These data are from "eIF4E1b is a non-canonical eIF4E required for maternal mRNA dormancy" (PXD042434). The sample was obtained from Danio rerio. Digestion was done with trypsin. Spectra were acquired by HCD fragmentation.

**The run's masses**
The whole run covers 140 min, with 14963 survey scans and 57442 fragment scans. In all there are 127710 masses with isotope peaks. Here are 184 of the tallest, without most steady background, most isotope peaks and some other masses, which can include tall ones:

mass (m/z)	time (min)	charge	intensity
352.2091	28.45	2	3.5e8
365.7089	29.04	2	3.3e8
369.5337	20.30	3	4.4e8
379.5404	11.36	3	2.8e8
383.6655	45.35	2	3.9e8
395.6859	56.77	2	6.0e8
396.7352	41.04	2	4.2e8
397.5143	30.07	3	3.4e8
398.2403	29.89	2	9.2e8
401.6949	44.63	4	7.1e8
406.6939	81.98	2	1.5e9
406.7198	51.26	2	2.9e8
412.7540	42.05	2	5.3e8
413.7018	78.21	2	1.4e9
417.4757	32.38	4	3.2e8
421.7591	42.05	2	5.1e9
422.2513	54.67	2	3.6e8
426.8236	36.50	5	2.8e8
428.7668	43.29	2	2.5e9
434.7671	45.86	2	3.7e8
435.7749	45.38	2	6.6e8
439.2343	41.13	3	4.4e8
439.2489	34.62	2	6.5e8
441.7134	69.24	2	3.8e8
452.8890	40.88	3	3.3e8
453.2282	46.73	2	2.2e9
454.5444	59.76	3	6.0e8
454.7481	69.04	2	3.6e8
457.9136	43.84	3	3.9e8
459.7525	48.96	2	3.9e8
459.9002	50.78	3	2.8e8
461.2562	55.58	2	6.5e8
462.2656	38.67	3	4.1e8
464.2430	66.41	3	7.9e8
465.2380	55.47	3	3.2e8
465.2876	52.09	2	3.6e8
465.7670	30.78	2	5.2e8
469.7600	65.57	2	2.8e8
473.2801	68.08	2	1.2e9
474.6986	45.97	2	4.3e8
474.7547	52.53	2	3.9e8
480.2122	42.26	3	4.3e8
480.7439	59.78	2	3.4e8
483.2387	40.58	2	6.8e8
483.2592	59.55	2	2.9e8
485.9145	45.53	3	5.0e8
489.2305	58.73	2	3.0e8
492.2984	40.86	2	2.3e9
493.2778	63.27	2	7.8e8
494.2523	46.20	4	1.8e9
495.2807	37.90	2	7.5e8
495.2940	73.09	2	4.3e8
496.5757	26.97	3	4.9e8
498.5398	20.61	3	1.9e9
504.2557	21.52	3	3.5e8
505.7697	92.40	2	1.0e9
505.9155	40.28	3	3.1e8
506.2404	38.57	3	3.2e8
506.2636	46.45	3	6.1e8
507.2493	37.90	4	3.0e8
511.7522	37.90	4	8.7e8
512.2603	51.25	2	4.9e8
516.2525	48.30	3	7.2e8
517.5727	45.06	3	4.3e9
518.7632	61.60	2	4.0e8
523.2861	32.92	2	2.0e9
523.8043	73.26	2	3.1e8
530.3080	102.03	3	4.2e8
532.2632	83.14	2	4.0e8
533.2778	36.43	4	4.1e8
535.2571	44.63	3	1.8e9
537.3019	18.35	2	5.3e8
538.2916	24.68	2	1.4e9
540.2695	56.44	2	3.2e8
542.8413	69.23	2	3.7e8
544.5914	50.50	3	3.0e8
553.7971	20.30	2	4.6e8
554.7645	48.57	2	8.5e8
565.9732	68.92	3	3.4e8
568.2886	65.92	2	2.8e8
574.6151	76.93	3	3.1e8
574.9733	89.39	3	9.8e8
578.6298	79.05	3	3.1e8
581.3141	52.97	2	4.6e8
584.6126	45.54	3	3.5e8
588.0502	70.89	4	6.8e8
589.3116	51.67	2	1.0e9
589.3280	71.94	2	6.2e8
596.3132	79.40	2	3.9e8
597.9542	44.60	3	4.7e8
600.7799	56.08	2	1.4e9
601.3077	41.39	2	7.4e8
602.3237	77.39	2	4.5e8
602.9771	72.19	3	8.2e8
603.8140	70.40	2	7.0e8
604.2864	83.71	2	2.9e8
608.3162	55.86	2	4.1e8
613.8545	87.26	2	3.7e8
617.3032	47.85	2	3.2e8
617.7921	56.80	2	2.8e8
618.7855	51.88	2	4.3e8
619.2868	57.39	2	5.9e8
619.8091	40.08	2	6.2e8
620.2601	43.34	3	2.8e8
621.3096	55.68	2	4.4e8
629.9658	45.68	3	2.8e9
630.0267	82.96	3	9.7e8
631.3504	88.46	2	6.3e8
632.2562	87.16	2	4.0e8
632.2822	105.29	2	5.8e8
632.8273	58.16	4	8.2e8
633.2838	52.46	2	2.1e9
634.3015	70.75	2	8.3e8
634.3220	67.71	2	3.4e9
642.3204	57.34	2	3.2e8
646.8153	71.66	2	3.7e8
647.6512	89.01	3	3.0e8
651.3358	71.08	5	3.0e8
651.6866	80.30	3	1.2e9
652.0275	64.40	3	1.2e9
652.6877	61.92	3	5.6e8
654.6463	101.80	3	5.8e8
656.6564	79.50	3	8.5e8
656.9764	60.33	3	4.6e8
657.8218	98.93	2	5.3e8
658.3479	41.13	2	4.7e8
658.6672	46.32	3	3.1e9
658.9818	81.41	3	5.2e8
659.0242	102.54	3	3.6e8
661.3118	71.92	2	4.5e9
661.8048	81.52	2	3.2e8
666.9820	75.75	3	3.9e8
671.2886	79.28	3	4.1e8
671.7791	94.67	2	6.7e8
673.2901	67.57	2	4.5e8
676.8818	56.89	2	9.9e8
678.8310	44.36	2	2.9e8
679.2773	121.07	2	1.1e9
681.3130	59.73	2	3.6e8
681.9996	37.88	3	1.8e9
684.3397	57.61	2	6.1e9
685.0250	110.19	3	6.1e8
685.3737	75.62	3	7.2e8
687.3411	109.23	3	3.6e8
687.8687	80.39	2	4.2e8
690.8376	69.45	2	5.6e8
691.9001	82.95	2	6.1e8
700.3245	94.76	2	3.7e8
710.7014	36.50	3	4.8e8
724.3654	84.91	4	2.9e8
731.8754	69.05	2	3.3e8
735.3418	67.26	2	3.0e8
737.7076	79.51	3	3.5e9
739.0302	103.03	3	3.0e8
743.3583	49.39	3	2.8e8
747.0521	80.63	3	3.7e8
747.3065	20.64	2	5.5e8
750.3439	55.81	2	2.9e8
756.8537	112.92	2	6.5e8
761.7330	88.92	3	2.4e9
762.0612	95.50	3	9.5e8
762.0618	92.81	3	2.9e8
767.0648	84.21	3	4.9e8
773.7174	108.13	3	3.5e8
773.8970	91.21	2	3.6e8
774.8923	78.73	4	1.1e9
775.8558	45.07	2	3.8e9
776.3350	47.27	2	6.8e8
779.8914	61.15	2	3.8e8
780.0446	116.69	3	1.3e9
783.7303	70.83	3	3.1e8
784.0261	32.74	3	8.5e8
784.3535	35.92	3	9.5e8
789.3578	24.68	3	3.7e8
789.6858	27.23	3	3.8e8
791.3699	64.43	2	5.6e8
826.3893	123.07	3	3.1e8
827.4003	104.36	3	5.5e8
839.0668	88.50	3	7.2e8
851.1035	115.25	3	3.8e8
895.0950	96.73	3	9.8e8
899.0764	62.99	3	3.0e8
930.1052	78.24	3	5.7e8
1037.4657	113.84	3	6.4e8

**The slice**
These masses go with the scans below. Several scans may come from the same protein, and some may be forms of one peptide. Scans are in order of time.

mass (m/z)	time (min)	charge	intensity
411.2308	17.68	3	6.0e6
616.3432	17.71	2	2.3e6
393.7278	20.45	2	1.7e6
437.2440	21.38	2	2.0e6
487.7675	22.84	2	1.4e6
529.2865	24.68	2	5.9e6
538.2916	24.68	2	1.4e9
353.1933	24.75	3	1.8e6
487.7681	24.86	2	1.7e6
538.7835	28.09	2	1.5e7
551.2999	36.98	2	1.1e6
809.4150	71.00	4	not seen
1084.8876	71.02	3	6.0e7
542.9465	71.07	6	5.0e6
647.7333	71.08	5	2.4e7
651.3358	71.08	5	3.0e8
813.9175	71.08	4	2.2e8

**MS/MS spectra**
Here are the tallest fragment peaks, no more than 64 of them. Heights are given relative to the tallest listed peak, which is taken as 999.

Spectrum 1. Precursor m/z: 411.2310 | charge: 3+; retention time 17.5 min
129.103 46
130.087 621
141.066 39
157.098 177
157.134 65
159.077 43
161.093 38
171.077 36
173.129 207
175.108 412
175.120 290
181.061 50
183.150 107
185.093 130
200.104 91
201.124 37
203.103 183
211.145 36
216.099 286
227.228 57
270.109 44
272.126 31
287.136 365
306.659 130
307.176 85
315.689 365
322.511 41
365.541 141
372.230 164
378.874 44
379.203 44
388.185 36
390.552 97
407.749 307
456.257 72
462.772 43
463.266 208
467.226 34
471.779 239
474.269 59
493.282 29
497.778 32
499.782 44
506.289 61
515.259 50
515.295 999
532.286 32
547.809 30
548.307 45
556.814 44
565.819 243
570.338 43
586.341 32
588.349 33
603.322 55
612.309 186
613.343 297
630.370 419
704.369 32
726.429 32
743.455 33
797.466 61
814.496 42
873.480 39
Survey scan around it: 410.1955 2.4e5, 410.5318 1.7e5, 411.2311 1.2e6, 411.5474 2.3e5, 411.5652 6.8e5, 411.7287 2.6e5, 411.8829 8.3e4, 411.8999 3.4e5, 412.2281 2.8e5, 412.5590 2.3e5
Ions assigned: 175.108 [a2] | 175.120 [y1] | 183.150 [int. IP-CO] | 185.093 [b2-H2O] | 200.104 [int. QA] | 203.103 [b2] | 211.145 [int. IP] | 216.099 [int. SQ] | 272.126 [b3-H2O] | 287.136 [int. SQA] | 307.176 [y5-NH3++] | 315.689 [y5++] | 372.230 [y6++] | 388.185 [int. TSQA] | 407.749 [y7++] | 456.257 [int. PTTR] | 462.772 [y8-H2O++] | 463.266 [y8-NH3++] | 471.779 [y8++] | 506.289 [y9-H2O++] | 515.295 [y9++] | 556.814 [y10-H2O++] | 565.819 [y10++] | 613.343 [y5-NH3] | 630.370 [y5] | 726.429 [y6-NH3] | 743.455 [y6] | 797.466 [y7-NH3] | 814.496 [y7]
Best match: TTSQAIPTTRR
Match probability: 99%
Source protein: Eukaryotic translation initiation factor 4E-binding protein 1 (eif4ebp1, Q6PFS8)

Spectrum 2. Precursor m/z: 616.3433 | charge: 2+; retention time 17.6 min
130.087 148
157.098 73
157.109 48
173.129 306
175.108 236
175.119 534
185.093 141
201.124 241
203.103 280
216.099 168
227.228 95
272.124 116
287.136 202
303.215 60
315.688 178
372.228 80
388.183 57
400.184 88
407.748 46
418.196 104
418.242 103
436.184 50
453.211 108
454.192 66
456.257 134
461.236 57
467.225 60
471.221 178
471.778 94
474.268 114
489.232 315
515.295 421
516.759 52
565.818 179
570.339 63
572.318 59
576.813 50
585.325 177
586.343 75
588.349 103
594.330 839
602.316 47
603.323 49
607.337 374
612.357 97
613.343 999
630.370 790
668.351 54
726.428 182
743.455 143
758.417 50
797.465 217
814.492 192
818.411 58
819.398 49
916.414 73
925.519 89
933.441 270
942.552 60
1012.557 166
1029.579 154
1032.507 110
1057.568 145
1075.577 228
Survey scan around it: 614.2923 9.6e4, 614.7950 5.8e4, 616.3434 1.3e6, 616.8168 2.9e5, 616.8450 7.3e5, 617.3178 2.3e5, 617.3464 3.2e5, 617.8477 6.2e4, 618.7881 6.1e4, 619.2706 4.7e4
The same neutral mass as scan 1, at another charge and at about the same time. The peaks in common include scan 1's y5++, y6, y6++, y7, y7++, y8++, y9++ and y10++.
Ions assigned: 157.109 [y1-H2O] | 175.108 [a2] | 175.119 [y1] | 185.093 [b2-H2O] | 203.103 [b2] | 216.099 [int. SQ] | 272.124 [b3-H2O] | 287.136 [int. SQA] | 315.688 [y5++] | 372.228 [y6++] | 388.183 [int. TSQA] | 400.184 [b4-H2O] | 407.748 [y7++] | 418.196 [b4] | 456.257 [int. PTTR] | 461.236 [a5] | 471.221 [b5-H2O] | 471.778 [y8++] | 489.232 [b5] | 515.295 [y9++] | 565.818 [y10++] | 602.316 [b6] | 607.337 [p-H2O++] | 612.357 [y5-H2O] | 613.343 [y5-NH3] | 630.370 [y5] | 726.428 [y6-NH3] | 743.455 [y6] | 797.465 [y7-NH3] | 814.492 [y7] | 925.519 [y8-NH3] | 942.552 [y8] | 1012.557 [y9-NH3] | 1029.579 [y9] | 1057.568 [b10]
Best match: TTSQAIPTTRR
Match probability: 99%
Source protein: Eukaryotic translation initiation factor 4E-binding protein 1 (eif4ebp1, Q6PFS8)

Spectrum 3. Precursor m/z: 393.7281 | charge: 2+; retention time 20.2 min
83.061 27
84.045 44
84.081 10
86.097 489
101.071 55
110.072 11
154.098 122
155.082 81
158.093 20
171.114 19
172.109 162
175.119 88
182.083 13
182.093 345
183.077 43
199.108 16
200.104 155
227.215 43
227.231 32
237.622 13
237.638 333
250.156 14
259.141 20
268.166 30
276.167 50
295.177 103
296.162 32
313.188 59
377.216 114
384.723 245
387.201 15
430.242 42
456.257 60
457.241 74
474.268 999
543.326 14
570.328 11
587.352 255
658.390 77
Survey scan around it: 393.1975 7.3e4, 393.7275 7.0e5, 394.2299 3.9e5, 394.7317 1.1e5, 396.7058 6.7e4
Ions assigned: 84.045 [Q-NH3 immonium] | 86.097 [L/I immonium] | 101.071 [a1] | 158.093 [y1-NH3] | 171.114 [int. PT-CO] | 172.109 [a2] | 175.119 [y1] | 182.093 [b2-H2O] | 183.077 [b2-NH3] | 199.108 [int. PT] | 200.104 [b2] | 237.638 [y4++] | 259.141 [y2-NH3] | 276.167 [y2] | 295.177 [b3-H2O] | 296.162 [b3-NH3] | 313.188 [b3] | 377.216 [y3] | 384.723 [p-H2O++] | 456.257 [y4-H2O] | 457.241 [y4-NH3] | 474.268 [y4] | 570.328 [y5-NH3] | 587.352 [y5] | 658.390 [y6]
Best match: QAIPTTR
Match probability: 99%
Source protein: Eukaryotic translation initiation factor 4E-binding protein 1 (eif4ebp1, Q6PFS8)

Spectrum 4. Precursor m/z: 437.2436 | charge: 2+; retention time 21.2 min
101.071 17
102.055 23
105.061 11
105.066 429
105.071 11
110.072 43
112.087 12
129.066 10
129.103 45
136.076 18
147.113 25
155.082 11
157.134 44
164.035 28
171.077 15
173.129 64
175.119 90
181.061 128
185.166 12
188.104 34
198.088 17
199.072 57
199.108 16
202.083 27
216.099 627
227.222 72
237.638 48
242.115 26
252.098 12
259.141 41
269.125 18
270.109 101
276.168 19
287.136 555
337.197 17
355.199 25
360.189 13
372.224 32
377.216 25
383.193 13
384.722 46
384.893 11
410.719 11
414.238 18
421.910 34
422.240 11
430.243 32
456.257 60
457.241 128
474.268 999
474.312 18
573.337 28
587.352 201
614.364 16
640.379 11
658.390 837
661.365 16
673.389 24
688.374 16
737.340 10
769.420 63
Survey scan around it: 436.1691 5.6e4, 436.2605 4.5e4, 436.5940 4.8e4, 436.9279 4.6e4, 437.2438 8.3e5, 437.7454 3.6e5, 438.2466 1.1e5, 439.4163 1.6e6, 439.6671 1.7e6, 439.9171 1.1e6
Against scan 3, this peptide measures about 87.03 Da heavier. Recurring here: scan 3's y1, y2, y3, y4, y4++, y5 and y6. Moved by the same mass: scan 3's b2 to 287.136 (b3 here).
Ions assigned: 101.071 [Q immonium] | 112.087 [R-NH3 immonium] | 175.119 [y1] | 188.104 [a2] | 198.088 [b2-H2O] | 199.072 [b2-NH3] | 199.108 [int. PT] | 216.099 [b2] | 237.638 [y4++] | 259.141 [a3] | 269.125 [b3-H2O] | 270.109 [b3-NH3] | 276.168 [y2] | 287.136 [b3] | 360.189 [y3-NH3] | 377.216 [y3] | 383.193 [b4-NH3] | 384.722 [y7-H2O++] | 456.257 [y4-H2O] | 457.241 [y4-NH3] | 474.268 [y4] | 587.352 [y5] | 640.379 [y6-H2O] | 658.390 [y6] | 769.420 [y7-NH3]
Best match: SQAIPTTR
Match probability: 99%
Source protein: Eukaryotic translation initiation factor 4E-binding protein 1 (eif4ebp1, Q6PFS8)

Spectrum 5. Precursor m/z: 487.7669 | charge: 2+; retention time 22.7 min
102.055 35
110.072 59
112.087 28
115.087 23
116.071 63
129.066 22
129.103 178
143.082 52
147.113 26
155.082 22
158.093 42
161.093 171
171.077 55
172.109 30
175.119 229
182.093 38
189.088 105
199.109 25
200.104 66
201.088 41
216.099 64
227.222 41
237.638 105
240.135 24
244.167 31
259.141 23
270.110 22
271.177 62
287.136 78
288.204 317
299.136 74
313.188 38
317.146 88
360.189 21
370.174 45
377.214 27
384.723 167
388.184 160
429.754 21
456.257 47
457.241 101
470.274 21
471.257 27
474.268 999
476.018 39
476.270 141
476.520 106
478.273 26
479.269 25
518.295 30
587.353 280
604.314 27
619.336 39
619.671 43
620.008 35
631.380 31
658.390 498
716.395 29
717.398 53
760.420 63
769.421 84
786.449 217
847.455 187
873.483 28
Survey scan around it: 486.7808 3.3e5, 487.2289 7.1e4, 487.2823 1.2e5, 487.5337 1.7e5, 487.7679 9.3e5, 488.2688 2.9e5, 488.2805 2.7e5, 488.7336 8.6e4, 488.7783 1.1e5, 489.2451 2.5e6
Against scan 4, the neutral mass is about 101.05 Da heavier. The peaks in common include scan 4's y1, y3, y4, y4++, y5 and y6. Moved by the same mass: scan 4's b2 to 317.146 (b3 here), b3 to 388.184 (b4 here).
Ions assigned: 112.087 [R-NH3 immonium] | 158.093 [y1-NH3] | 161.093 [a2] | 171.077 [b2-H2O] | 172.109 [int. QA-CO] | 175.119 [y1] | 189.088 [b2] | 199.109 [int. PT] | 200.104 [int. QA] | 216.099 [int. SQ] | 237.638 [y4++] | 259.141 [y2-NH3] | 287.136 [int. SQA] | 299.136 [b3-H2O] | 313.188 [int. QAI] | 317.146 [b3] | 360.189 [y3-NH3] | 370.174 [b4-H2O] | 377.214 [y3] | 384.723 [y7-H2O++] | 388.184 [b4] | 456.257 [y4-H2O] | 457.241 [y4-NH3] | 474.268 [y4] | 587.353 [y5] | 658.390 [y6] | 769.421 [y7-NH3] | 786.449 [y7] | 873.483 [y8]
Best match: TSQAIPTTR
Match probability: 99%
Source protein: Eukaryotic translation initiation factor 4E-binding protein 1 (eif4ebp1, Q6PFS8)

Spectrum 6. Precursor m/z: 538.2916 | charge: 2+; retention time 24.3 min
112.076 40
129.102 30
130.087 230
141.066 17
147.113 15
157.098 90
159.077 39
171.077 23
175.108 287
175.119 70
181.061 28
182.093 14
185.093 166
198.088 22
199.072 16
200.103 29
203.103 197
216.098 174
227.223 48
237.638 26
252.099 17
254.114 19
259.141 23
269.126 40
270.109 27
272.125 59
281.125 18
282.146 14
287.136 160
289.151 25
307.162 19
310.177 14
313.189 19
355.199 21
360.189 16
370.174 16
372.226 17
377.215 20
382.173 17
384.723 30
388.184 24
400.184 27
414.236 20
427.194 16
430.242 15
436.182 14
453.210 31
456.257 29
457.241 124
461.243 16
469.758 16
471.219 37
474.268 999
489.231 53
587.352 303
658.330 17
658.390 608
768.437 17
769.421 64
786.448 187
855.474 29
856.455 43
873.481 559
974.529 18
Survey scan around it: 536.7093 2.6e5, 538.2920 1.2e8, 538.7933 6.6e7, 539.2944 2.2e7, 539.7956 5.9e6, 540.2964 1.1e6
Against scan 5, the neutral mass is about 101.05 Da heavier. Shared peaks include scan 5's y1, y3, y4, y5, y6, y7 and y8. Moved by the same mass: scan 5's b4 to 489.231 (b5 here).
Ions assigned: 175.108 [a2] | 175.119 [y1] | 185.093 [b2-H2O] | 198.088 [int. SQ-H2O] | 200.103 [int. QA] | 203.103 [b2] | 216.098 [int. SQ] | 259.141 [y2-NH3] | 269.126 [int. SQA-H2O] | 272.125 [b3-H2O] | 287.136 [int. SQA] | 313.189 [int. QAI] | 360.189 [y3-NH3] | 377.215 [y3] | 384.723 [y7-H2O++] | 388.184 [int. TSQA] | 400.184 [b4-H2O] | 456.257 [y4-H2O] | 457.241 [y4-NH3] | 471.219 [b5-H2O] | 474.268 [y4] | 489.231 [b5] | 587.352 [y5] | 658.390 [y6] | 768.437 [y7-H2O] | 769.421 [y7-NH3] | 786.448 [y7] | 855.474 [y8-H2O] | 856.455 [y8-NH3] | 873.481 [y8] | 974.529 [y9]
Best match: TTSQAIPTTR
Match probability: 99%
Source protein: Eukaryotic translation initiation factor 4E-binding protein 1 (eif4ebp1, Q6PFS8)

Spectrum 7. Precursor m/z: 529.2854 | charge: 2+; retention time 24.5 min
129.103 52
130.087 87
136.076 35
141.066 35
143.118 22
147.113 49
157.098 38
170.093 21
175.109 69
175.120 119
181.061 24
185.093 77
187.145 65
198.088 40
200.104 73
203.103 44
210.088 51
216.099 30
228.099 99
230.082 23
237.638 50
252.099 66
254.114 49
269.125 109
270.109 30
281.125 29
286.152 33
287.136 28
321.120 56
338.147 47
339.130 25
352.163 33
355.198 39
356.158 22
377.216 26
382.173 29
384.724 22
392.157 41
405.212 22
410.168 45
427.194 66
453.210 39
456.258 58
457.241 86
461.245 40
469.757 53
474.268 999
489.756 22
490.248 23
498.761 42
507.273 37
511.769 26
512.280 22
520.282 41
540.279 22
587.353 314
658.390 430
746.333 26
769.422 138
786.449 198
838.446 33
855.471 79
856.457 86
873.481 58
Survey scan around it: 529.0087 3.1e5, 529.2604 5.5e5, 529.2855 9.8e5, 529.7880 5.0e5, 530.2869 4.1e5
Ions assigned: 170.093 [int. S(-h2o)Q-CO] | 175.109 [a2] | 175.120 [y1] | 185.093 [b2-H2O] | 198.088 [int. S(-h2o)Q] | 200.104 [int. QA] | 203.103 [b2] | 254.114 [b3-H2O] | 269.125 [int. S(-h2o)QA] | 377.216 [y3] | 382.173 [b4-H2O] | 384.724 [y7-H2O++] | 453.210 [b5-H2O] | 456.258 [y4-H2O] | 457.241 [y4-NH3] | 469.757 [y9-H2O++] | 474.268 [y4] | 520.282 [p-H2O++] | 587.353 [y5] | 658.390 [y6] | 769.422 [y7-NH3] | 786.449 [y7] | 838.446 [y8-NH3] | 855.471 [y8]
Best match: TTS(-h2o)QAIPTTR
Match probability: 40%
Runners-up: TT(-h2o)SQAIPTTR, probability 25%; T(-h2o)TSQAIPTTR, probability 25%
Source protein: Eukaryotic translation initiation factor 4E-binding protein 1 (eif4ebp1, Q6PFS8)

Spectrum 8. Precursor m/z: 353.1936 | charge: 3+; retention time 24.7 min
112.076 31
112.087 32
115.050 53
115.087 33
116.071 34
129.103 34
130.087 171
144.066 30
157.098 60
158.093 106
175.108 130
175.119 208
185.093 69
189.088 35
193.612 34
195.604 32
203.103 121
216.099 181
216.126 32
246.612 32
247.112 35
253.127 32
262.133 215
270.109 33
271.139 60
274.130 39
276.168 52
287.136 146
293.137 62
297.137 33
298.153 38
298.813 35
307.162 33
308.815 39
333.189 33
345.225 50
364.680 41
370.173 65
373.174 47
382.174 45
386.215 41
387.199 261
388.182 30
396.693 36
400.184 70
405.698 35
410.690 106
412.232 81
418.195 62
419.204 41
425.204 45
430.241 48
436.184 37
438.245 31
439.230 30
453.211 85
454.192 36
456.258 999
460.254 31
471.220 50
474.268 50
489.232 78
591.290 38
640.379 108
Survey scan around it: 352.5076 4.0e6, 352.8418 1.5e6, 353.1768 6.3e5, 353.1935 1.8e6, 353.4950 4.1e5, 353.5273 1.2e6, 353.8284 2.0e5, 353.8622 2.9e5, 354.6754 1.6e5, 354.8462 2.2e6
Compared with scan 6, this peptide measures about 18.01 Da lighter. The peaks in common include that scan's b2, b5 and y1. Shifted by that mass: that scan's y4 to 456.258, y6 to 640.379.
Ions assigned: 112.087 [R-NH3 immonium] | 158.093 [y1-NH3] | 175.108 [a2] | 175.119 [y1] | 185.093 [b2-H2O] | 189.088 [int. TS] | 203.103 [b2] | 216.099 [int. SQ] | 276.168 [y2] | 287.136 [int. SQA] | 388.182 [int. TSQA] | 400.184 [b4-H2O] | 418.195 [b4] | 438.245 [y4-H2O] | 439.230 [y4-NH3] | 456.258 [y4] | 471.220 [b5-H2O] | 489.232 [b5] | 640.379 [y6]
Best match: TTSQAIPT(-h2o)TR
Match probability: 80%
Runners-up: TTSQAIPTT(-h2o)R, probability 5%
Source protein: Eukaryotic translation initiation factor 4E-binding protein 1 (eif4ebp1, Q6PFS8)

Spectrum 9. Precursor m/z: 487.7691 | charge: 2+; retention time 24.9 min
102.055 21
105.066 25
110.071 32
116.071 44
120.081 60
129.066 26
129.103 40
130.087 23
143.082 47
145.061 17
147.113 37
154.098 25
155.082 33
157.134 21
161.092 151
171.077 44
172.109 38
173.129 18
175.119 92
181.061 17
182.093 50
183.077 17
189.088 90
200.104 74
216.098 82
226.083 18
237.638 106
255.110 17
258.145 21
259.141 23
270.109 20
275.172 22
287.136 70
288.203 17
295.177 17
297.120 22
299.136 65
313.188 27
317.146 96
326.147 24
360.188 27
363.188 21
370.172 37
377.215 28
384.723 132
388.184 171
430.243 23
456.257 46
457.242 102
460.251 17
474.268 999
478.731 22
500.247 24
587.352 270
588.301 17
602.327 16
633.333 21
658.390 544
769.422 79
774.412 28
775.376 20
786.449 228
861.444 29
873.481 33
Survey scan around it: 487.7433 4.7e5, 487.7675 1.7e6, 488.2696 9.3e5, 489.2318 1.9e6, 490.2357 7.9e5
The same precursor as scan 5, but 2 min later. Shared peaks include that scan's y1, y3, y4, y4++, y5, y6, y7 and y8.
Ions assigned: 161.092 [a2] | 171.077 [b2-H2O] | 172.109 [int. QA-CO] | 175.119 [y1] | 189.088 [b2] | 200.104 [int. QA] | 216.098 [int. SQ] | 237.638 [y4++] | 259.141 [y2-NH3] | 287.136 [int. SQA] | 299.136 [b3-H2O] | 313.188 [int. QAI] | 317.146 [b3] | 360.188 [y3-NH3] | 370.172 [b4-H2O] | 377.215 [y3] | 384.723 [y7-H2O++] | 388.184 [b4] | 456.257 [y4-H2O] | 457.242 [y4-NH3] | 474.268 [y4] | 587.352 [y5] | 658.390 [y6] | 769.422 [y7-NH3] | 786.449 [y7] | 873.481 [y8]
Best match: TSQAIPTTR
Match probability: 99%
Source protein: Eukaryotic translation initiation factor 4E-binding protein 1 (eif4ebp1, Q6PFS8)

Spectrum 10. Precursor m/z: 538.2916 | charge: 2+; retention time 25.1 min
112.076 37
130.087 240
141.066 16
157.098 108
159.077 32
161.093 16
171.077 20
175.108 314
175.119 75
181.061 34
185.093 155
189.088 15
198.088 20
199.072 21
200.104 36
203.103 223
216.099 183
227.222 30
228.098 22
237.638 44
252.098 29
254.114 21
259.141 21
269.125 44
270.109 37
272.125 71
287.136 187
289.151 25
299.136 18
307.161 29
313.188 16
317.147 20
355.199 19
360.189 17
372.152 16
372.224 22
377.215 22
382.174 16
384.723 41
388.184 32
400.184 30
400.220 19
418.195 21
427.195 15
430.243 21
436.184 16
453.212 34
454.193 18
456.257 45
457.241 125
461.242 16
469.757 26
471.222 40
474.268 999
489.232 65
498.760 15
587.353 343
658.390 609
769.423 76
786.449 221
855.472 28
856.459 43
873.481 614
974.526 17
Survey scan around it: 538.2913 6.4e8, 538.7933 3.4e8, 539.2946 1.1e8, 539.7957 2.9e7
The same precursor as scan 6. Recurring here: that scan's y1, y3, y4, y5, y6, y7, y8 and y9.
Ions assigned: 161.093 [int. TS-CO] | 171.077 [int. TS-H2O] | 175.108 [a2] | 175.119 [y1] | 185.093 [b2-H2O] | 189.088 [int. TS] | 198.088 [int. SQ-H2O] | 200.104 [int. QA] | 203.103 [b2] | 216.099 [int. SQ] | 259.141 [y2-NH3] | 269.125 [int. SQA-H2O] | 272.125 [b3-H2O] | 287.136 [int. SQA] | 299.136 [int. TSQ-H2O] | 313.188 [int. QAI] | 317.147 [int. TSQ] | 360.189 [y3-NH3] | 377.215 [y3] | 384.723 [y7-H2O++] | 388.184 [int. TSQA] | 400.184 [b4-H2O] | 400.220 [int. SQAI] | 418.195 [b4] | 456.257 [y4-H2O] | 457.241 [y4-NH3] | 471.222 [b5-H2O] | 474.268 [y4] | 489.232 [b5] | 587.353 [y5] | 658.390 [y6] | 769.423 [y7-NH3] | 786.449 [y7] | 855.472 [y8-H2O] | 856.459 [y8-NH3] | 873.481 [y8] | 974.526 [y9]
Best match: TTSQAIPTTR
Match probability: 99%
Source protein: Eukaryotic translation initiation factor 4E-binding protein 1 (eif4ebp1, Q6PFS8)

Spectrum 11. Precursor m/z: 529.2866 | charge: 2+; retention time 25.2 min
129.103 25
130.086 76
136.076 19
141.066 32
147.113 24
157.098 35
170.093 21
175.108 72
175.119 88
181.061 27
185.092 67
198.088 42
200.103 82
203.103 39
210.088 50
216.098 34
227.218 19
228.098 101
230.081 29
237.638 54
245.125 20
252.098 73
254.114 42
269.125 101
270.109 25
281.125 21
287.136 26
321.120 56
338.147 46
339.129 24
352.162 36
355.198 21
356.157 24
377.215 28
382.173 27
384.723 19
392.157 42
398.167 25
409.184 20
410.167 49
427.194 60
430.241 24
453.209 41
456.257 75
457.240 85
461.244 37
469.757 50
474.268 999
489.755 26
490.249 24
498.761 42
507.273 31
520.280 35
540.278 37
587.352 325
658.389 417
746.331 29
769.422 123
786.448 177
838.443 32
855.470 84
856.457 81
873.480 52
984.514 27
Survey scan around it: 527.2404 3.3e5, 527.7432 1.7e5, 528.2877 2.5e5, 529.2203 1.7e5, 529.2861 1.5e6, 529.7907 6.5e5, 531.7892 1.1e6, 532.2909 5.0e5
Ions assigned: 157.098 [a2] | 175.108 [int. TT-CO] | 175.119 [y1] | 185.092 [b2] | 198.088 [int. SQ-H2O] | 200.103 [int. QA] | 203.103 [int. TT] | 216.098 [int. SQ] | 254.114 [b3-H2O] | 269.125 [int. SQA-H2O] | 287.136 [int. SQA] | 377.215 [y3] | 382.173 [b4-H2O] | 384.723 [y7-H2O++] | 453.209 [b5-H2O] | 456.257 [y4-H2O] | 457.240 [y4-NH3] | 469.757 [y9-H2O++] | 474.268 [y4] | 520.280 [p-H2O++] | 587.352 [y5] | 658.389 [y6] | 769.422 [y7-NH3] | 786.448 [y7] | 855.470 [y8-H2O] | 856.457 [y8-NH3] | 873.480 [y8]
Best match: TT(-h2o)SQAIPTTR
Match probability: 35%
Runners-up: T(-h2o)TSQAIPTTR, probability 35%; TTS(-h2o)QAIPTTR, probability 25%
Source protein: Eukaryotic translation initiation factor 4E-binding protein 1 (eif4ebp1, Q6PFS8)

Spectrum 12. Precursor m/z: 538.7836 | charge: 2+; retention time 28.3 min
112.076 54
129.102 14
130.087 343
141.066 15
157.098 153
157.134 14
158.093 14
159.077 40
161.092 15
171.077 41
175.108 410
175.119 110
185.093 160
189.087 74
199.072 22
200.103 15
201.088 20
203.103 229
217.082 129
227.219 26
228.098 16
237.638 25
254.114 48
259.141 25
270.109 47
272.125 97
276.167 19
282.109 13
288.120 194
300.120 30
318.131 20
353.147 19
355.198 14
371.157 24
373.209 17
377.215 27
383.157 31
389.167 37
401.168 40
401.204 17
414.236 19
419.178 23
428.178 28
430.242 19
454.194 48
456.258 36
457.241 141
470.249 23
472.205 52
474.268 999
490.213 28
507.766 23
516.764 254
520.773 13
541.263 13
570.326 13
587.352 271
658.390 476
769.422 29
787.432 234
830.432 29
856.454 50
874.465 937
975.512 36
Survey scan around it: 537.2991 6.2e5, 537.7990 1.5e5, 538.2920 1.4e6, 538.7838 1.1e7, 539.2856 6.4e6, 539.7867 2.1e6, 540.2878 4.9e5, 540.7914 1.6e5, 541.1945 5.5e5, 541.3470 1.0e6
Compared with scan 6, the neutral mass is about 0.98 Da heavier. The peaks in common include scan 6's b2, y1, y3, y4, y5 and y6. Moved by the same mass: scan 6's b5 to 490.213, y7 to 787.432, y8 to 874.465, y9 to 975.512.
Ions assigned: 158.093 [y1-NH3] | 161.092 [int. TS-CO] | 171.077 [int. TS-H2O] | 175.108 [a2] | 175.119 [y1] | 185.093 [b2-H2O] | 189.087 [int. TS] | 199.072 [int. SQ(deam)-H2O] | 201.088 [int. Q(deam)A] | 203.103 [b2] | 217.082 [int. SQ(deam)] | 259.141 [y2-NH3] | 270.109 [int. SQ(deam)A-H2O] | 272.125 [b3-H2O] | 276.167 [y2] | 288.120 [int. SQ(deam)A] | 300.120 [int. TSQ(deam)-H2O] | 318.131 [int. TSQ(deam)] | 377.215 [y3] | 389.167 [int. TSQ(deam)A] | 401.168 [b4-H2O] | 401.204 [int. SQ(deam)AI] | 419.178 [b4] | 456.258 [y4-H2O] | 457.241 [y4-NH3] | 472.205 [b5-H2O] | 474.268 [y4] | 490.213 [b5] | 570.326 [y5-NH3] | 587.352 [y5] | 658.390 [y6] | 769.422 [y7-H2O] | 787.432 [y7] | 856.454 [y8-H2O] | 874.465 [y8] | 975.512 [y9]
Best match: TTSQ(deam)AIPTTR
Match probability: 99%
Source protein: Eukaryotic translation initiation factor 4E-binding protein 1 (eif4ebp1, Q6PFS8)

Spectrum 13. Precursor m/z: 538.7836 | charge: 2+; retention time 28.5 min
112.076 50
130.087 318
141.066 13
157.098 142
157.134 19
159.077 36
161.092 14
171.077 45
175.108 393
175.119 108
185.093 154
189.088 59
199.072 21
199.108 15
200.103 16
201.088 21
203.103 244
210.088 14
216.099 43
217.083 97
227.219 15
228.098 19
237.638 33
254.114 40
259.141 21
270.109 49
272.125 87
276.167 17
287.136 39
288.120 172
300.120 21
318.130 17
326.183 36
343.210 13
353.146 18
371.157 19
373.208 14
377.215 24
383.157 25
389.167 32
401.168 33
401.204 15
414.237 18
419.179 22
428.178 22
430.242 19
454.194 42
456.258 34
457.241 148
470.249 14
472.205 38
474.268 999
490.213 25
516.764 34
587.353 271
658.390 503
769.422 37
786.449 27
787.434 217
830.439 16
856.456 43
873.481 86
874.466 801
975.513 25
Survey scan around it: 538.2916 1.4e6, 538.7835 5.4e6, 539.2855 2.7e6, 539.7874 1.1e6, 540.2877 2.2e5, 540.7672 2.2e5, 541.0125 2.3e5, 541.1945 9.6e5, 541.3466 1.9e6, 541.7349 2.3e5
The same precursor as scan 12 and at about the same time. Recurring here: that scan's y2, y3, y4, y5, y6, y7, y8 and y9.
Ions assigned: 161.092 [int. TS-CO] | 171.077 [int. TS-H2O] | 175.108 [a2] | 175.119 [y1] | 185.093 [b2-H2O] | 189.088 [int. TS] | 199.072 [int. SQ(deam)-H2O] | 199.108 [int. PT] | 201.088 [int. Q(deam)A] | 203.103 [b2] | 217.083 [int. SQ(deam)] | 259.141 [y2-NH3] | 270.109 [int. SQ(deam)A-H2O] | 272.125 [b3-H2O] | 276.167 [y2] | 288.120 [int. SQ(deam)A] | 300.120 [int. TSQ(deam)-H2O] | 318.130 [int. TSQ(deam)] | 377.215 [y3] | 389.167 [int. TSQ(deam)A] | 401.168 [b4-H2O] | 401.204 [int. SQ(deam)AI] | 419.179 [b4] | 456.258 [y4-H2O] | 457.241 [y4-NH3] | 472.205 [b5-H2O] | 474.268 [y4] | 490.213 [b5] | 587.353 [y5] | 658.390 [y6] | 769.422 [y7-H2O] | 787.434 [y7] | 856.456 [y8-H2O] | 874.466 [y8] | 975.513 [y9]
Best match: TTSQ(deam)AIPTTR
Match probability: 99%
Source protein: Eukaryotic translation initiation factor 4E-binding protein 1 (eif4ebp1, Q6PFS8)

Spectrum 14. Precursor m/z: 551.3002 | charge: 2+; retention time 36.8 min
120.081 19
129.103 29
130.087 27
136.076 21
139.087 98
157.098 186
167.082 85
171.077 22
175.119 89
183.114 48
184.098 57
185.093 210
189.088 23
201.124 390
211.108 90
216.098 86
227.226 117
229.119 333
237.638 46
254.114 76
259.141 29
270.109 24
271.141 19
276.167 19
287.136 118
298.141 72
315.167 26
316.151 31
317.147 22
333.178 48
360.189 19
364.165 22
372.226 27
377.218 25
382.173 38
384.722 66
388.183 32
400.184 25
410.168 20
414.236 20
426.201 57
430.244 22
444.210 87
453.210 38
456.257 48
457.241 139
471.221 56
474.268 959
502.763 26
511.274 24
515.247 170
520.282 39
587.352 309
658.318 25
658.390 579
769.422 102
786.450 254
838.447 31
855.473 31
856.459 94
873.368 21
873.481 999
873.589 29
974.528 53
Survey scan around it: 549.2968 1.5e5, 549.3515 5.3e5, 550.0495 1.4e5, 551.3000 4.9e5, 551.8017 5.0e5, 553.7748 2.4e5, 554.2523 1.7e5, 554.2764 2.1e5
Against scan 6, the neutral mass is about 26.02 Da heavier. The peaks in common include that scan's y1, y3, y4, y5, y6, y7, y8 and y9. Shifted by that mass: that scan's b2 to 229.119, b5 to 515.247.
Ions assigned: 171.077 [int. TS-H2O] | 175.119 [y1] | 189.088 [int. TS] | 201.124 [a2] | 211.108 [b2-H2O] | 216.098 [int. SQ] | 229.119 [b2] | 259.141 [y2-NH3] | 276.167 [y2] | 287.136 [int. SQA] | 298.141 [b3-H2O] | 316.151 [b3] | 317.147 [int. TSQ] | 360.189 [y3-NH3] | 377.218 [y3] | 384.722 [y7-H2O++] | 388.183 [int. TSQA] | 426.201 [b4-H2O] | 444.210 [b4] | 456.257 [y4-H2O] | 457.241 [y4-NH3] | 474.268 [y4] | 515.247 [b5] | 587.352 [y5] | 658.390 [y6] | 769.422 [y7-NH3] | 786.450 [y7] | 855.473 [y8-H2O] | 856.459 [y8-NH3] | 873.481 [y8] | 974.528 [y9]
Best match: (+26)-TTSQAIPTTR
Match probability: 90%
Source protein: Eukaryotic translation initiation factor 4E-binding protein 1 (eif4ebp1, Q6PFS8)

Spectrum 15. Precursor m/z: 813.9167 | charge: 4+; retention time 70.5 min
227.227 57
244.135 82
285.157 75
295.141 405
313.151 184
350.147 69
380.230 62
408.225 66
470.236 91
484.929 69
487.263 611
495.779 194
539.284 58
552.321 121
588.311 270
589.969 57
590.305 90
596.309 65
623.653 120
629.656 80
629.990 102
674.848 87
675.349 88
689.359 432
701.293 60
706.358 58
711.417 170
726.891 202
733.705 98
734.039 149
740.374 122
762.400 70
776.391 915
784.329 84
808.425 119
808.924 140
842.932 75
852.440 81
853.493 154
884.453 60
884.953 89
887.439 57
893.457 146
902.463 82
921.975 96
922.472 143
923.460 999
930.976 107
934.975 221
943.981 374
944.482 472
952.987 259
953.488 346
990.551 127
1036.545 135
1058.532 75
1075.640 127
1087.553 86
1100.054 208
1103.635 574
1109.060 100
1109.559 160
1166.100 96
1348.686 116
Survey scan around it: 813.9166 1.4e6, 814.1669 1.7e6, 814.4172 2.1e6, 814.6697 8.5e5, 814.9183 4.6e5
Ions assigned: 244.135 [y5++] | 313.151 [int. TPGG] | 350.147 [int. PHD] | 470.236 [y5-NH3] | 484.929 [b13+++] | 487.263 [y5] | 495.779 [b9++] | 539.284 [b14+++] | 552.321 [b10++] | 588.311 [y6] | 674.848 [y14++] | 675.349 [y14++ isotope] | 689.359 [y7] | 701.293 [int. PHDYST] | 711.417 [b6] | 726.891 [b13++] | 776.391 [y8] | 808.425 [b14++] | 808.924 [b14++ isotope] | 842.932 [b15-H2O++] | 853.493 [b8] | 893.457 [b16-H2O++] | 902.463 [b16++] | 923.460 [y9] | 943.981 [b17-H2O++] | 944.482 [b17-NH3++] | 952.987 [b17++] | 953.488 [b17++ isotope] | 990.551 [b9] | 1036.545 [y10] | 1058.532 [b20++] | 1075.640 [a10] | 1100.054 [b21-H2O++] | 1103.635 [b10] | 1109.060 [b21++] | 1109.559 [b21++ isotope] | 1348.686 [y14]
Best match: RVILNDAAHLPHDYSTTPGGTLFSTTPGGTR
Match probability: 99%
Source protein: Eukaryotic translation initiation factor 4E-binding protein 1 (eif4ebp1, Q6PFS8)

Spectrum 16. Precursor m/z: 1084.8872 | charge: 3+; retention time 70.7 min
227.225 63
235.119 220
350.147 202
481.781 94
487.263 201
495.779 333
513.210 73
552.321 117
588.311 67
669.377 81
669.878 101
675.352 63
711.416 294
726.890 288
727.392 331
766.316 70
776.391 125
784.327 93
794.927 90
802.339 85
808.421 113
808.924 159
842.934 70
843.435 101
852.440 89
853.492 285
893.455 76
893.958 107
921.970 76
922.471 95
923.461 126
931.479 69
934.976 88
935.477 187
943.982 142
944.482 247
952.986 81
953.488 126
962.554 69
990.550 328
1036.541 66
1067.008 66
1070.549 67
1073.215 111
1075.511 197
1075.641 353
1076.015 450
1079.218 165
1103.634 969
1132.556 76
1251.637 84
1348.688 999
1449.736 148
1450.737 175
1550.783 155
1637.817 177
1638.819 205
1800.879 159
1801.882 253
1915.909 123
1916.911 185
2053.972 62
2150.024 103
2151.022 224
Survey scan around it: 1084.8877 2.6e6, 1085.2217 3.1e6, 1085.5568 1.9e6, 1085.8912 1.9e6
Same neutral mass as scan 15, at another charge and at about the same time. Shared peaks include scan 15's b14++, b17++, y5, y6, y8, y9, y10 and y14.
Ions assigned: 235.119 [int. PH] | 350.147 [int. PHD] | 487.263 [y5] | 495.779 [b9++] | 513.210 [int. PHDY] | 552.321 [b10++] | 588.311 [y6] | 669.377 [b12++] | 669.878 [b12++ isotope] | 711.416 [b6] | 726.890 [b13++] | 727.392 [b13++ isotope] | 776.391 [y8] | 808.421 [b14++] | 808.924 [b14++ isotope] | 842.934 [b15-H2O++] | 843.435 [b15-H2O++ isotope] | 853.492 [b8] | 893.455 [b16-H2O++] | 893.958 [b16-NH3++] | 923.461 [y9] | 943.982 [b17-H2O++] | 944.482 [b17-NH3++] | 952.986 [b17++] | 953.488 [b17++ isotope] | 962.554 [a9] | 990.550 [b9] | 1036.541 [y10] | 1067.008 [y21-NH3++] | 1075.511 [y21++] | 1075.641 [a10] | 1076.015 [y21++ isotope] | 1079.218 [p-NH3+++] | 1103.634 [b10] | 1251.637 [y13] | 1348.688 [y14] | 1449.736 [y15] | 1450.737 [y15 isotope] | 1550.783 [y16] | 1637.817 [y17] | 1638.819 [y17 isotope] | 1800.879 [y18] | 1801.882 [y18 isotope] | 1915.909 [y19] | 1916.911 [y19 isotope] | 2150.024 [y21] | 2151.022 [y21 isotope]
Best match: RVILNDAAHLPHDYSTTPGGTLFSTTPGGTR
Match probability: 99%
Source protein: Eukaryotic translation initiation factor 4E-binding protein 1 (eif4ebp1, Q6PFS8)

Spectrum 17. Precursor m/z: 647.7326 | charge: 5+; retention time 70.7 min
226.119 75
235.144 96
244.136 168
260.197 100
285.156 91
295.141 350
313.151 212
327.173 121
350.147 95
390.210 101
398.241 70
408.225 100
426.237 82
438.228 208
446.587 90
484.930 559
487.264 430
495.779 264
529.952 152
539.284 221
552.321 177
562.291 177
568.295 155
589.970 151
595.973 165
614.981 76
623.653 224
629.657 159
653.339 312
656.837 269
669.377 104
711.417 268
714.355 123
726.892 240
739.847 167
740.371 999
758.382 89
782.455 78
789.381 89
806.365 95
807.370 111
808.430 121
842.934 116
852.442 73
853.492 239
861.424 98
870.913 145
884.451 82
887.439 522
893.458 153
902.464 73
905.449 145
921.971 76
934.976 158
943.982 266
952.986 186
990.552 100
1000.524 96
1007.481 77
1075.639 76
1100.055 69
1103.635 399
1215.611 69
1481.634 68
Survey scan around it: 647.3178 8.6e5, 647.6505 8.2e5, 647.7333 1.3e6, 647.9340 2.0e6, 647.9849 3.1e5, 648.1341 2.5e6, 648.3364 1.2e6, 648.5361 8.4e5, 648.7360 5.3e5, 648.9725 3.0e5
Ions assigned: 244.136 [y5++] | 313.151 [int. TPGG] | 327.173 [y7-H2O++] | 350.147 [int. PHD] | 390.210 [y4] | 426.237 [int. PGGTL] | 446.587 [b12+++] | 484.930 [b13+++] | 487.264 [y5] | 495.779 [b9++] | 539.284 [b14+++] | 552.321 [b10++] | 568.295 [b15+++] | 653.339 [y7-H2O] | 656.837 [y14-H2O++] | 669.377 [b12++] | 711.417 [b6] | 726.892 [b13++] | 740.371 [y8-H2O] | 758.382 [y8] | 782.455 [b7] | 808.430 [b14++] | 842.934 [b15-H2O++] | 853.492 [b8] | 887.439 [y9-H2O] | 893.458 [b16-H2O++] | 902.464 [b16++] | 905.449 [y9] | 943.982 [b17-H2O++] | 952.986 [b17++] | 990.552 [b9] | 1000.524 [y10-H2O] | 1075.639 [a10] | 1100.055 [b21-H2O++] | 1103.635 [b10] | 1215.611 [y13-H2O]
Best match: RVILNDAAHLPHDYSTTPGGTLFST(-h2o)TPGGTR
Match probability: 40%
Runners-up: RVILNDAAHLPHDYSTTPGGTLFSTT(-h2o)PGGTR, probability 40%
Source protein: Eukaryotic translation initiation factor 4E-binding protein 1 (eif4ebp1, Q6PFS8)

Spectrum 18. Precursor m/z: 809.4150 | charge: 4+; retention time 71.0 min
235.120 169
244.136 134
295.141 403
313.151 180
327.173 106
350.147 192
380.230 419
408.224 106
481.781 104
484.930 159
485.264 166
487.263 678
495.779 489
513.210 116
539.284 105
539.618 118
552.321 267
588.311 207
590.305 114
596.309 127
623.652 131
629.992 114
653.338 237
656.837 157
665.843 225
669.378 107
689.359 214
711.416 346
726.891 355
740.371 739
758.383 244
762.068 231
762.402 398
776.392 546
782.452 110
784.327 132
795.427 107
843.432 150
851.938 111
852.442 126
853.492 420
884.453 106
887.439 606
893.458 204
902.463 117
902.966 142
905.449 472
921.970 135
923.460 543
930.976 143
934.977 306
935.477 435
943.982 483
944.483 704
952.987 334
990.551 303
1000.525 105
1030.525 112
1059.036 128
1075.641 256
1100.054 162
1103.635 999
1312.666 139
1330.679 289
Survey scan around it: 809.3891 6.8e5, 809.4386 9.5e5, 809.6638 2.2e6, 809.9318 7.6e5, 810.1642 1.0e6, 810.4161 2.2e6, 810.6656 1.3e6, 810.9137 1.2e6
Ions assigned: no ion series assigned
Best match: unidentified

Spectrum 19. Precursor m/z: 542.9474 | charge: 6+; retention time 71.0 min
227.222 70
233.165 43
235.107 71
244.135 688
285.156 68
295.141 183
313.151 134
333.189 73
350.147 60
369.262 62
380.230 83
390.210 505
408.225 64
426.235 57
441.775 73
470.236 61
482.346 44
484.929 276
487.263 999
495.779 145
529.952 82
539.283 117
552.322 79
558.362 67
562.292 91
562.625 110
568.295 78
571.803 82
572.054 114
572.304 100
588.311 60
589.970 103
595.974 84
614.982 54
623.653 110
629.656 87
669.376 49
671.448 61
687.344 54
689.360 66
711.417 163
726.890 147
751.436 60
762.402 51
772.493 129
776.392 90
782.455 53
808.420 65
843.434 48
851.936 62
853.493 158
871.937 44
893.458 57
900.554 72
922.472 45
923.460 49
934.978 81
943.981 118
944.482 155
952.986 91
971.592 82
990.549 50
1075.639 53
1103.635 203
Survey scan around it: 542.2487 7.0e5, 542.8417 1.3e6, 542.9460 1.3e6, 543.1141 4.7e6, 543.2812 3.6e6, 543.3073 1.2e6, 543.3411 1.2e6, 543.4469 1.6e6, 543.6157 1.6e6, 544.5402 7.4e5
The same neutral mass as scan 16, at another charge and at about the same time. Shared peaks include that scan's b12++, b13++, b14++, b17++, y5, y6, y8 and y9.
Ions assigned: 233.165 [b4-NH3++] | 235.107 [int. FS] | 244.135 [y5++] | 313.151 [int. TPGG] | 333.189 [y3] | 350.147 [int. PHD] | 369.262 [b3] | 390.210 [y4] | 426.235 [int. PGGTL] | 470.236 [y5-NH3] | 482.346 [b4] | 484.929 [b13+++] | 487.263 [y5] | 495.779 [b9++] | 539.283 [b14+++] | 552.322 [b10++] | 568.295 [b15+++] | 588.311 [y6] | 669.376 [b12++] | 689.360 [y7] | 711.417 [b6] | 726.890 [b13++] | 776.392 [y8] | 782.455 [b7] | 808.420 [b14++] | 851.936 [b15++] | 853.493 [b8] | 893.458 [b16-H2O++] | 923.460 [y9] | 943.981 [b17-H2O++] | 944.482 [b17-NH3++] | 952.986 [b17++] | 990.549 [b9] | 1075.639 [a10] | 1103.635 [b10]
Best match: RVILNDAAHLPHDYSTTPGGTLFSTTPGGTR
Match probability: 99%
Source protein: Eukaryotic translation initiation factor 4E-binding protein 1 (eif4ebp1, Q6PFS8)

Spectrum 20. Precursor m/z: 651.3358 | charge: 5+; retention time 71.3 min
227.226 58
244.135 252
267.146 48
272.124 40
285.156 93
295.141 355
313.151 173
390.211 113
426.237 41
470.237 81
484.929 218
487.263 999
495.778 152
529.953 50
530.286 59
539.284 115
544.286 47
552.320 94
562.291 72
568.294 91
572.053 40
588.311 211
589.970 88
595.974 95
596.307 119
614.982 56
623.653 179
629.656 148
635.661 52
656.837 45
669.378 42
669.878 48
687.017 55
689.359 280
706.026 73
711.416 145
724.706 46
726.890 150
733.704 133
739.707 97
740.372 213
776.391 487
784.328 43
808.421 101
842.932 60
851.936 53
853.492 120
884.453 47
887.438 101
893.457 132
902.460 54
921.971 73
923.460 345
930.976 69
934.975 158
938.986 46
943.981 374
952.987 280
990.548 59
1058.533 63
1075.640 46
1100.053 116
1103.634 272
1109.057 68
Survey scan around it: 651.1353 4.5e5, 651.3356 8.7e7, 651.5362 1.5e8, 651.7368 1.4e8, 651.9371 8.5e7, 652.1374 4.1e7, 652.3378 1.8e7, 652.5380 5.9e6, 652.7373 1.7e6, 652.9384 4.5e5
The same neutral mass as scan 19, in a different charge state and at about the same time. Shared peaks include that scan's b17++, y4, y5, y5++, y6, y7, y8 and y9.
Ions assigned: 244.135 [y5++] | 313.151 [int. TPGG] | 390.211 [y4] | 426.237 [int. PGGTL] | 470.237 [y5-NH3] | 484.929 [b13+++] | 487.263 [y5] | 495.778 [b9++] | 539.284 [b14+++] | 552.320 [b10++] | 568.294 [b15+++] | 588.311 [y6] | 635.661 [b17+++] | 669.378 [b12++] | 669.878 [b12++ isotope] | 687.017 [b19+++] | 689.359 [y7] | 706.026 [b20+++] | 711.416 [b6] | 726.890 [b13++] | 739.707 [b21+++] | 776.391 [y8] | 808.421 [b14++] | 842.932 [b15-H2O++] | 851.936 [b15++] | 853.492 [b8] | 893.457 [b16-H2O++] | 902.460 [b16++] | 923.460 [y9] | 943.981 [b17-H2O++] | 952.987 [b17++] | 990.548 [b9] | 1058.533 [b20++] | 1075.640 [a10] | 1100.053 [b21-H2O++] | 1103.634 [b10] | 1109.057 [b21++]
Best match: RVILNDAAHLPHDYSTTPGGTLFSTTPGGTR
Match probability: 99%
Source protein: Eukaryotic translation initiation factor 4E-binding protein 1 (eif4ebp1, Q6PFS8)

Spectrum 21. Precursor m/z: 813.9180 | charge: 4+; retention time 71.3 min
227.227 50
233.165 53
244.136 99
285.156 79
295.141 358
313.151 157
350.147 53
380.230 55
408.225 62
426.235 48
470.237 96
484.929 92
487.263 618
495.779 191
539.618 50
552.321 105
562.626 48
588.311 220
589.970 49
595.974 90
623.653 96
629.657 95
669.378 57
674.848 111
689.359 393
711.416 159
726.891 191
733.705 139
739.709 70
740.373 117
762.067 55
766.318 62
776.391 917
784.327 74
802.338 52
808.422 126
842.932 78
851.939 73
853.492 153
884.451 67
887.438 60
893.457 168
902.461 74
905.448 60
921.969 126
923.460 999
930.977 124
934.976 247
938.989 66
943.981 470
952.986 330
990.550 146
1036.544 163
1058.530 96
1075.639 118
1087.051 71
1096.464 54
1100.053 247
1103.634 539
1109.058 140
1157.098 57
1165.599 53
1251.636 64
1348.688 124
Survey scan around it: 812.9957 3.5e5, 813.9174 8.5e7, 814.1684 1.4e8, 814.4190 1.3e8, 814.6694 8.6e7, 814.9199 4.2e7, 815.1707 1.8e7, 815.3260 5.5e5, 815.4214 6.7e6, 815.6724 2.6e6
Same neutral mass as scan 20, at another charge and at about the same time. Shared peaks include scan 20's b21++, b21+++, y5, y5++, y6, y7, y8 and y9.
Ions assigned: 233.165 [b4-NH3++] | 244.136 [y5++] | 313.151 [int. TPGG] | 350.147 [int. PHD] | 426.235 [int. PGGTL] | 470.237 [y5-NH3] | 484.929 [b13+++] | 487.263 [y5] | 495.779 [b9++] | 552.321 [b10++] | 588.311 [y6] | 669.378 [b12++] | 674.848 [y14++] | 689.359 [y7] | 711.416 [b6] | 726.891 [b13++] | 739.709 [b21+++] | 776.391 [y8] | 808.422 [b14++] | 842.932 [b15-H2O++] | 851.939 [b15++] | 853.492 [b8] | 893.457 [b16-H2O++] | 902.461 [b16++] | 905.448 [y9-H2O] | 923.460 [y9] | 943.981 [b17-H2O++] | 952.986 [b17++] | 990.550 [b9] | 1036.544 [y10] | 1058.530 [b20++] | 1075.639 [a10] | 1100.053 [b21-H2O++] | 1103.634 [b10] | 1109.058 [b21++] | 1157.098 [b22-NH3++] | 1165.599 [b22++] | 1251.636 [y13] | 1348.688 [y14]
Best match: RVILNDAAHLPHDYSTTPGGTLFSTTPGGTR
Match probability: 99%
Source protein: Eukaryotic translation initiation factor 4E-binding protein 1 (eif4ebp1, Q6PFS8)

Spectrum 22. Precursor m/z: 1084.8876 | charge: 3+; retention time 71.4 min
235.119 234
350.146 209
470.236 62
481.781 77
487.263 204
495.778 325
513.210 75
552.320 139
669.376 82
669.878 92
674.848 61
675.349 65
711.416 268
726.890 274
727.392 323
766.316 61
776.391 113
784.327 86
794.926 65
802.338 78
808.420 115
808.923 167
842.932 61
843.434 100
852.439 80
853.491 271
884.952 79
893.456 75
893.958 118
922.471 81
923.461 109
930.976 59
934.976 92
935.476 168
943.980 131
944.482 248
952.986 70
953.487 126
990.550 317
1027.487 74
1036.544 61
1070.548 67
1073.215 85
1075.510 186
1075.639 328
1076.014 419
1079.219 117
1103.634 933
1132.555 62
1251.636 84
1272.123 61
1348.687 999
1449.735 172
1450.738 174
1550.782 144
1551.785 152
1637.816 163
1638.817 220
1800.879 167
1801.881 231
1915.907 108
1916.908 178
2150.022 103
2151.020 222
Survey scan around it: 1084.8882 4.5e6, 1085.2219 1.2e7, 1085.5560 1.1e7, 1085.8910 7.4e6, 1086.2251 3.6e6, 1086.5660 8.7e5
The same neutral mass as scan 19, at another charge and at about the same time. Recurring here: that scan's b10++, b12++, b13++, b14++, b17++, y5, y8 and y9.
Ions assigned: 235.119 [int. PH] | 350.146 [int. PHD] | 470.236 [y5-NH3] | 487.263 [y5] | 495.778 [b9++] | 513.210 [int. PHDY] | 552.320 [b10++] | 669.376 [b12++] | 669.878 [b12++ isotope] | 674.848 [y14++] | 675.349 [y14++ isotope] | 711.416 [b6] | 726.890 [b13++] | 727.392 [b13++ isotope] | 776.391 [y8] | 808.420 [b14++] | 808.923 [b14++ isotope] | 842.932 [b15-H2O++] | 843.434 [b15-H2O++ isotope] | 853.491 [b8] | 893.456 [b16-H2O++] | 893.958 [b16-H2O++ isotope] | 923.461 [y9] | 943.980 [b17-H2O++] | 944.482 [b17-H2O++ isotope] | 952.986 [b17++] | 953.487 [b17++ isotope] | 990.550 [b9] | 1036.544 [y10] | 1075.510 [y21++] | 1075.639 [a10] | 1076.014 [y21++ isotope] | 1079.219 [p-NH3+++] | 1103.634 [b10] | 1251.636 [y13] | 1348.687 [y14] | 1449.735 [y15] | 1450.738 [y15 isotope] | 1550.782 [y16] | 1551.785 [y16 isotope] | 1637.816 [y17] | 1638.817 [y17 isotope] | 1800.879 [y18] | 1801.881 [y18 isotope] | 1915.907 [y19] | 1916.908 [y19 isotope] | 2150.022 [y21] | 2151.020 [y21 isotope]
Best match: RVILNDAAHLPHDYSTTPGGTLFSTTPGGTR
Match probability: 99%
Source protein: Eukaryotic translation initiation factor 4E-binding protein 1 (eif4ebp1, Q6PFS8)

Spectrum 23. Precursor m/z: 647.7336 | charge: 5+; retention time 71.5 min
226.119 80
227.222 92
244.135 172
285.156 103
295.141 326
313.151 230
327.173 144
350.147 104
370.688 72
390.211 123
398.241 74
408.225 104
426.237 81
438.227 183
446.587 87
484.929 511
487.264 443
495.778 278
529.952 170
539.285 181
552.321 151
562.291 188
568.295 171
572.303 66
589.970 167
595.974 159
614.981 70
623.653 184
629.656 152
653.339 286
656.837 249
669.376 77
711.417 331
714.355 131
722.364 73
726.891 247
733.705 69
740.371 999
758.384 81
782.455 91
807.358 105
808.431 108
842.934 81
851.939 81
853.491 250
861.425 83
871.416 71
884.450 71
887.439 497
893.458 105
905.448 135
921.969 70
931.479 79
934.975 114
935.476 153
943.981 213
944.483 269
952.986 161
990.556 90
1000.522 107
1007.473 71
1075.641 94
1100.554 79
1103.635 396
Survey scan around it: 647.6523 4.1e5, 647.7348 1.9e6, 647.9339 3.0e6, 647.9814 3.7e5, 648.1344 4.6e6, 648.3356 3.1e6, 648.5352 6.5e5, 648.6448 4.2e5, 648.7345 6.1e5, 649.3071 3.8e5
Ions assigned: no ion series assigned
Best match: not identified

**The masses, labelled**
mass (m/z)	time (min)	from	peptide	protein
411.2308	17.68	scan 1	TTSQAIPTTRR	eif4ebp1
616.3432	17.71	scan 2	TTSQAIPTTRR	eif4ebp1
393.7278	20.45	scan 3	QAIPTTR	eif4ebp1
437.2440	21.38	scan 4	SQAIPTTR	eif4ebp1
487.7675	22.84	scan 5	TSQAIPTTR	eif4ebp1
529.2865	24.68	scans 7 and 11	TTS(-h2o)QAIPTTR (site uncertain)	eif4ebp1
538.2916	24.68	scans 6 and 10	TTSQAIPTTR	eif4ebp1
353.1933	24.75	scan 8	TTSQAIPT(-h2o)TR (site uncertain)	eif4ebp1
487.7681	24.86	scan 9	TSQAIPTTR	eif4ebp1
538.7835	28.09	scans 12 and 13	TTSQ(deam)AIPTTR	eif4ebp1
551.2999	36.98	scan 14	(+26)-TTSQAIPTTR	eif4ebp1
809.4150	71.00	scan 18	no label	-
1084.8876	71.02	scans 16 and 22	RVILNDAAHLPHDYSTTPGGTLFSTTPGGTR	eif4ebp1
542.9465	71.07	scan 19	RVILNDAAHLPHDYSTTPGGTLFSTTPGGTR	eif4ebp1
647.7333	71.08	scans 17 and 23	RVILNDAAHLPHDYSTTPGGTLFST(-h2o)TPGGTR (site uncertain)	eif4ebp1
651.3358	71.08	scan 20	RVILNDAAHLPHDYSTTPGGTLFSTTPGGTR	eif4ebp1
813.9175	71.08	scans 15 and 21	RVILNDAAHLPHDYSTTPGGTLFSTTPGGTR	eif4ebp1

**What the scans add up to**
- Scans 1, 2, 3, 4, 5, 6, 7, 8, 9, 10, 11, 12, 13, 14, 15, 16, 17, 19, 20, 21 and 22: 6 peptides of Eukaryotic translation initiation factor 4E-binding protein 1 (eif4ebp1, Q6PFS8). These scans cover residues 8-48 of its 120 residues.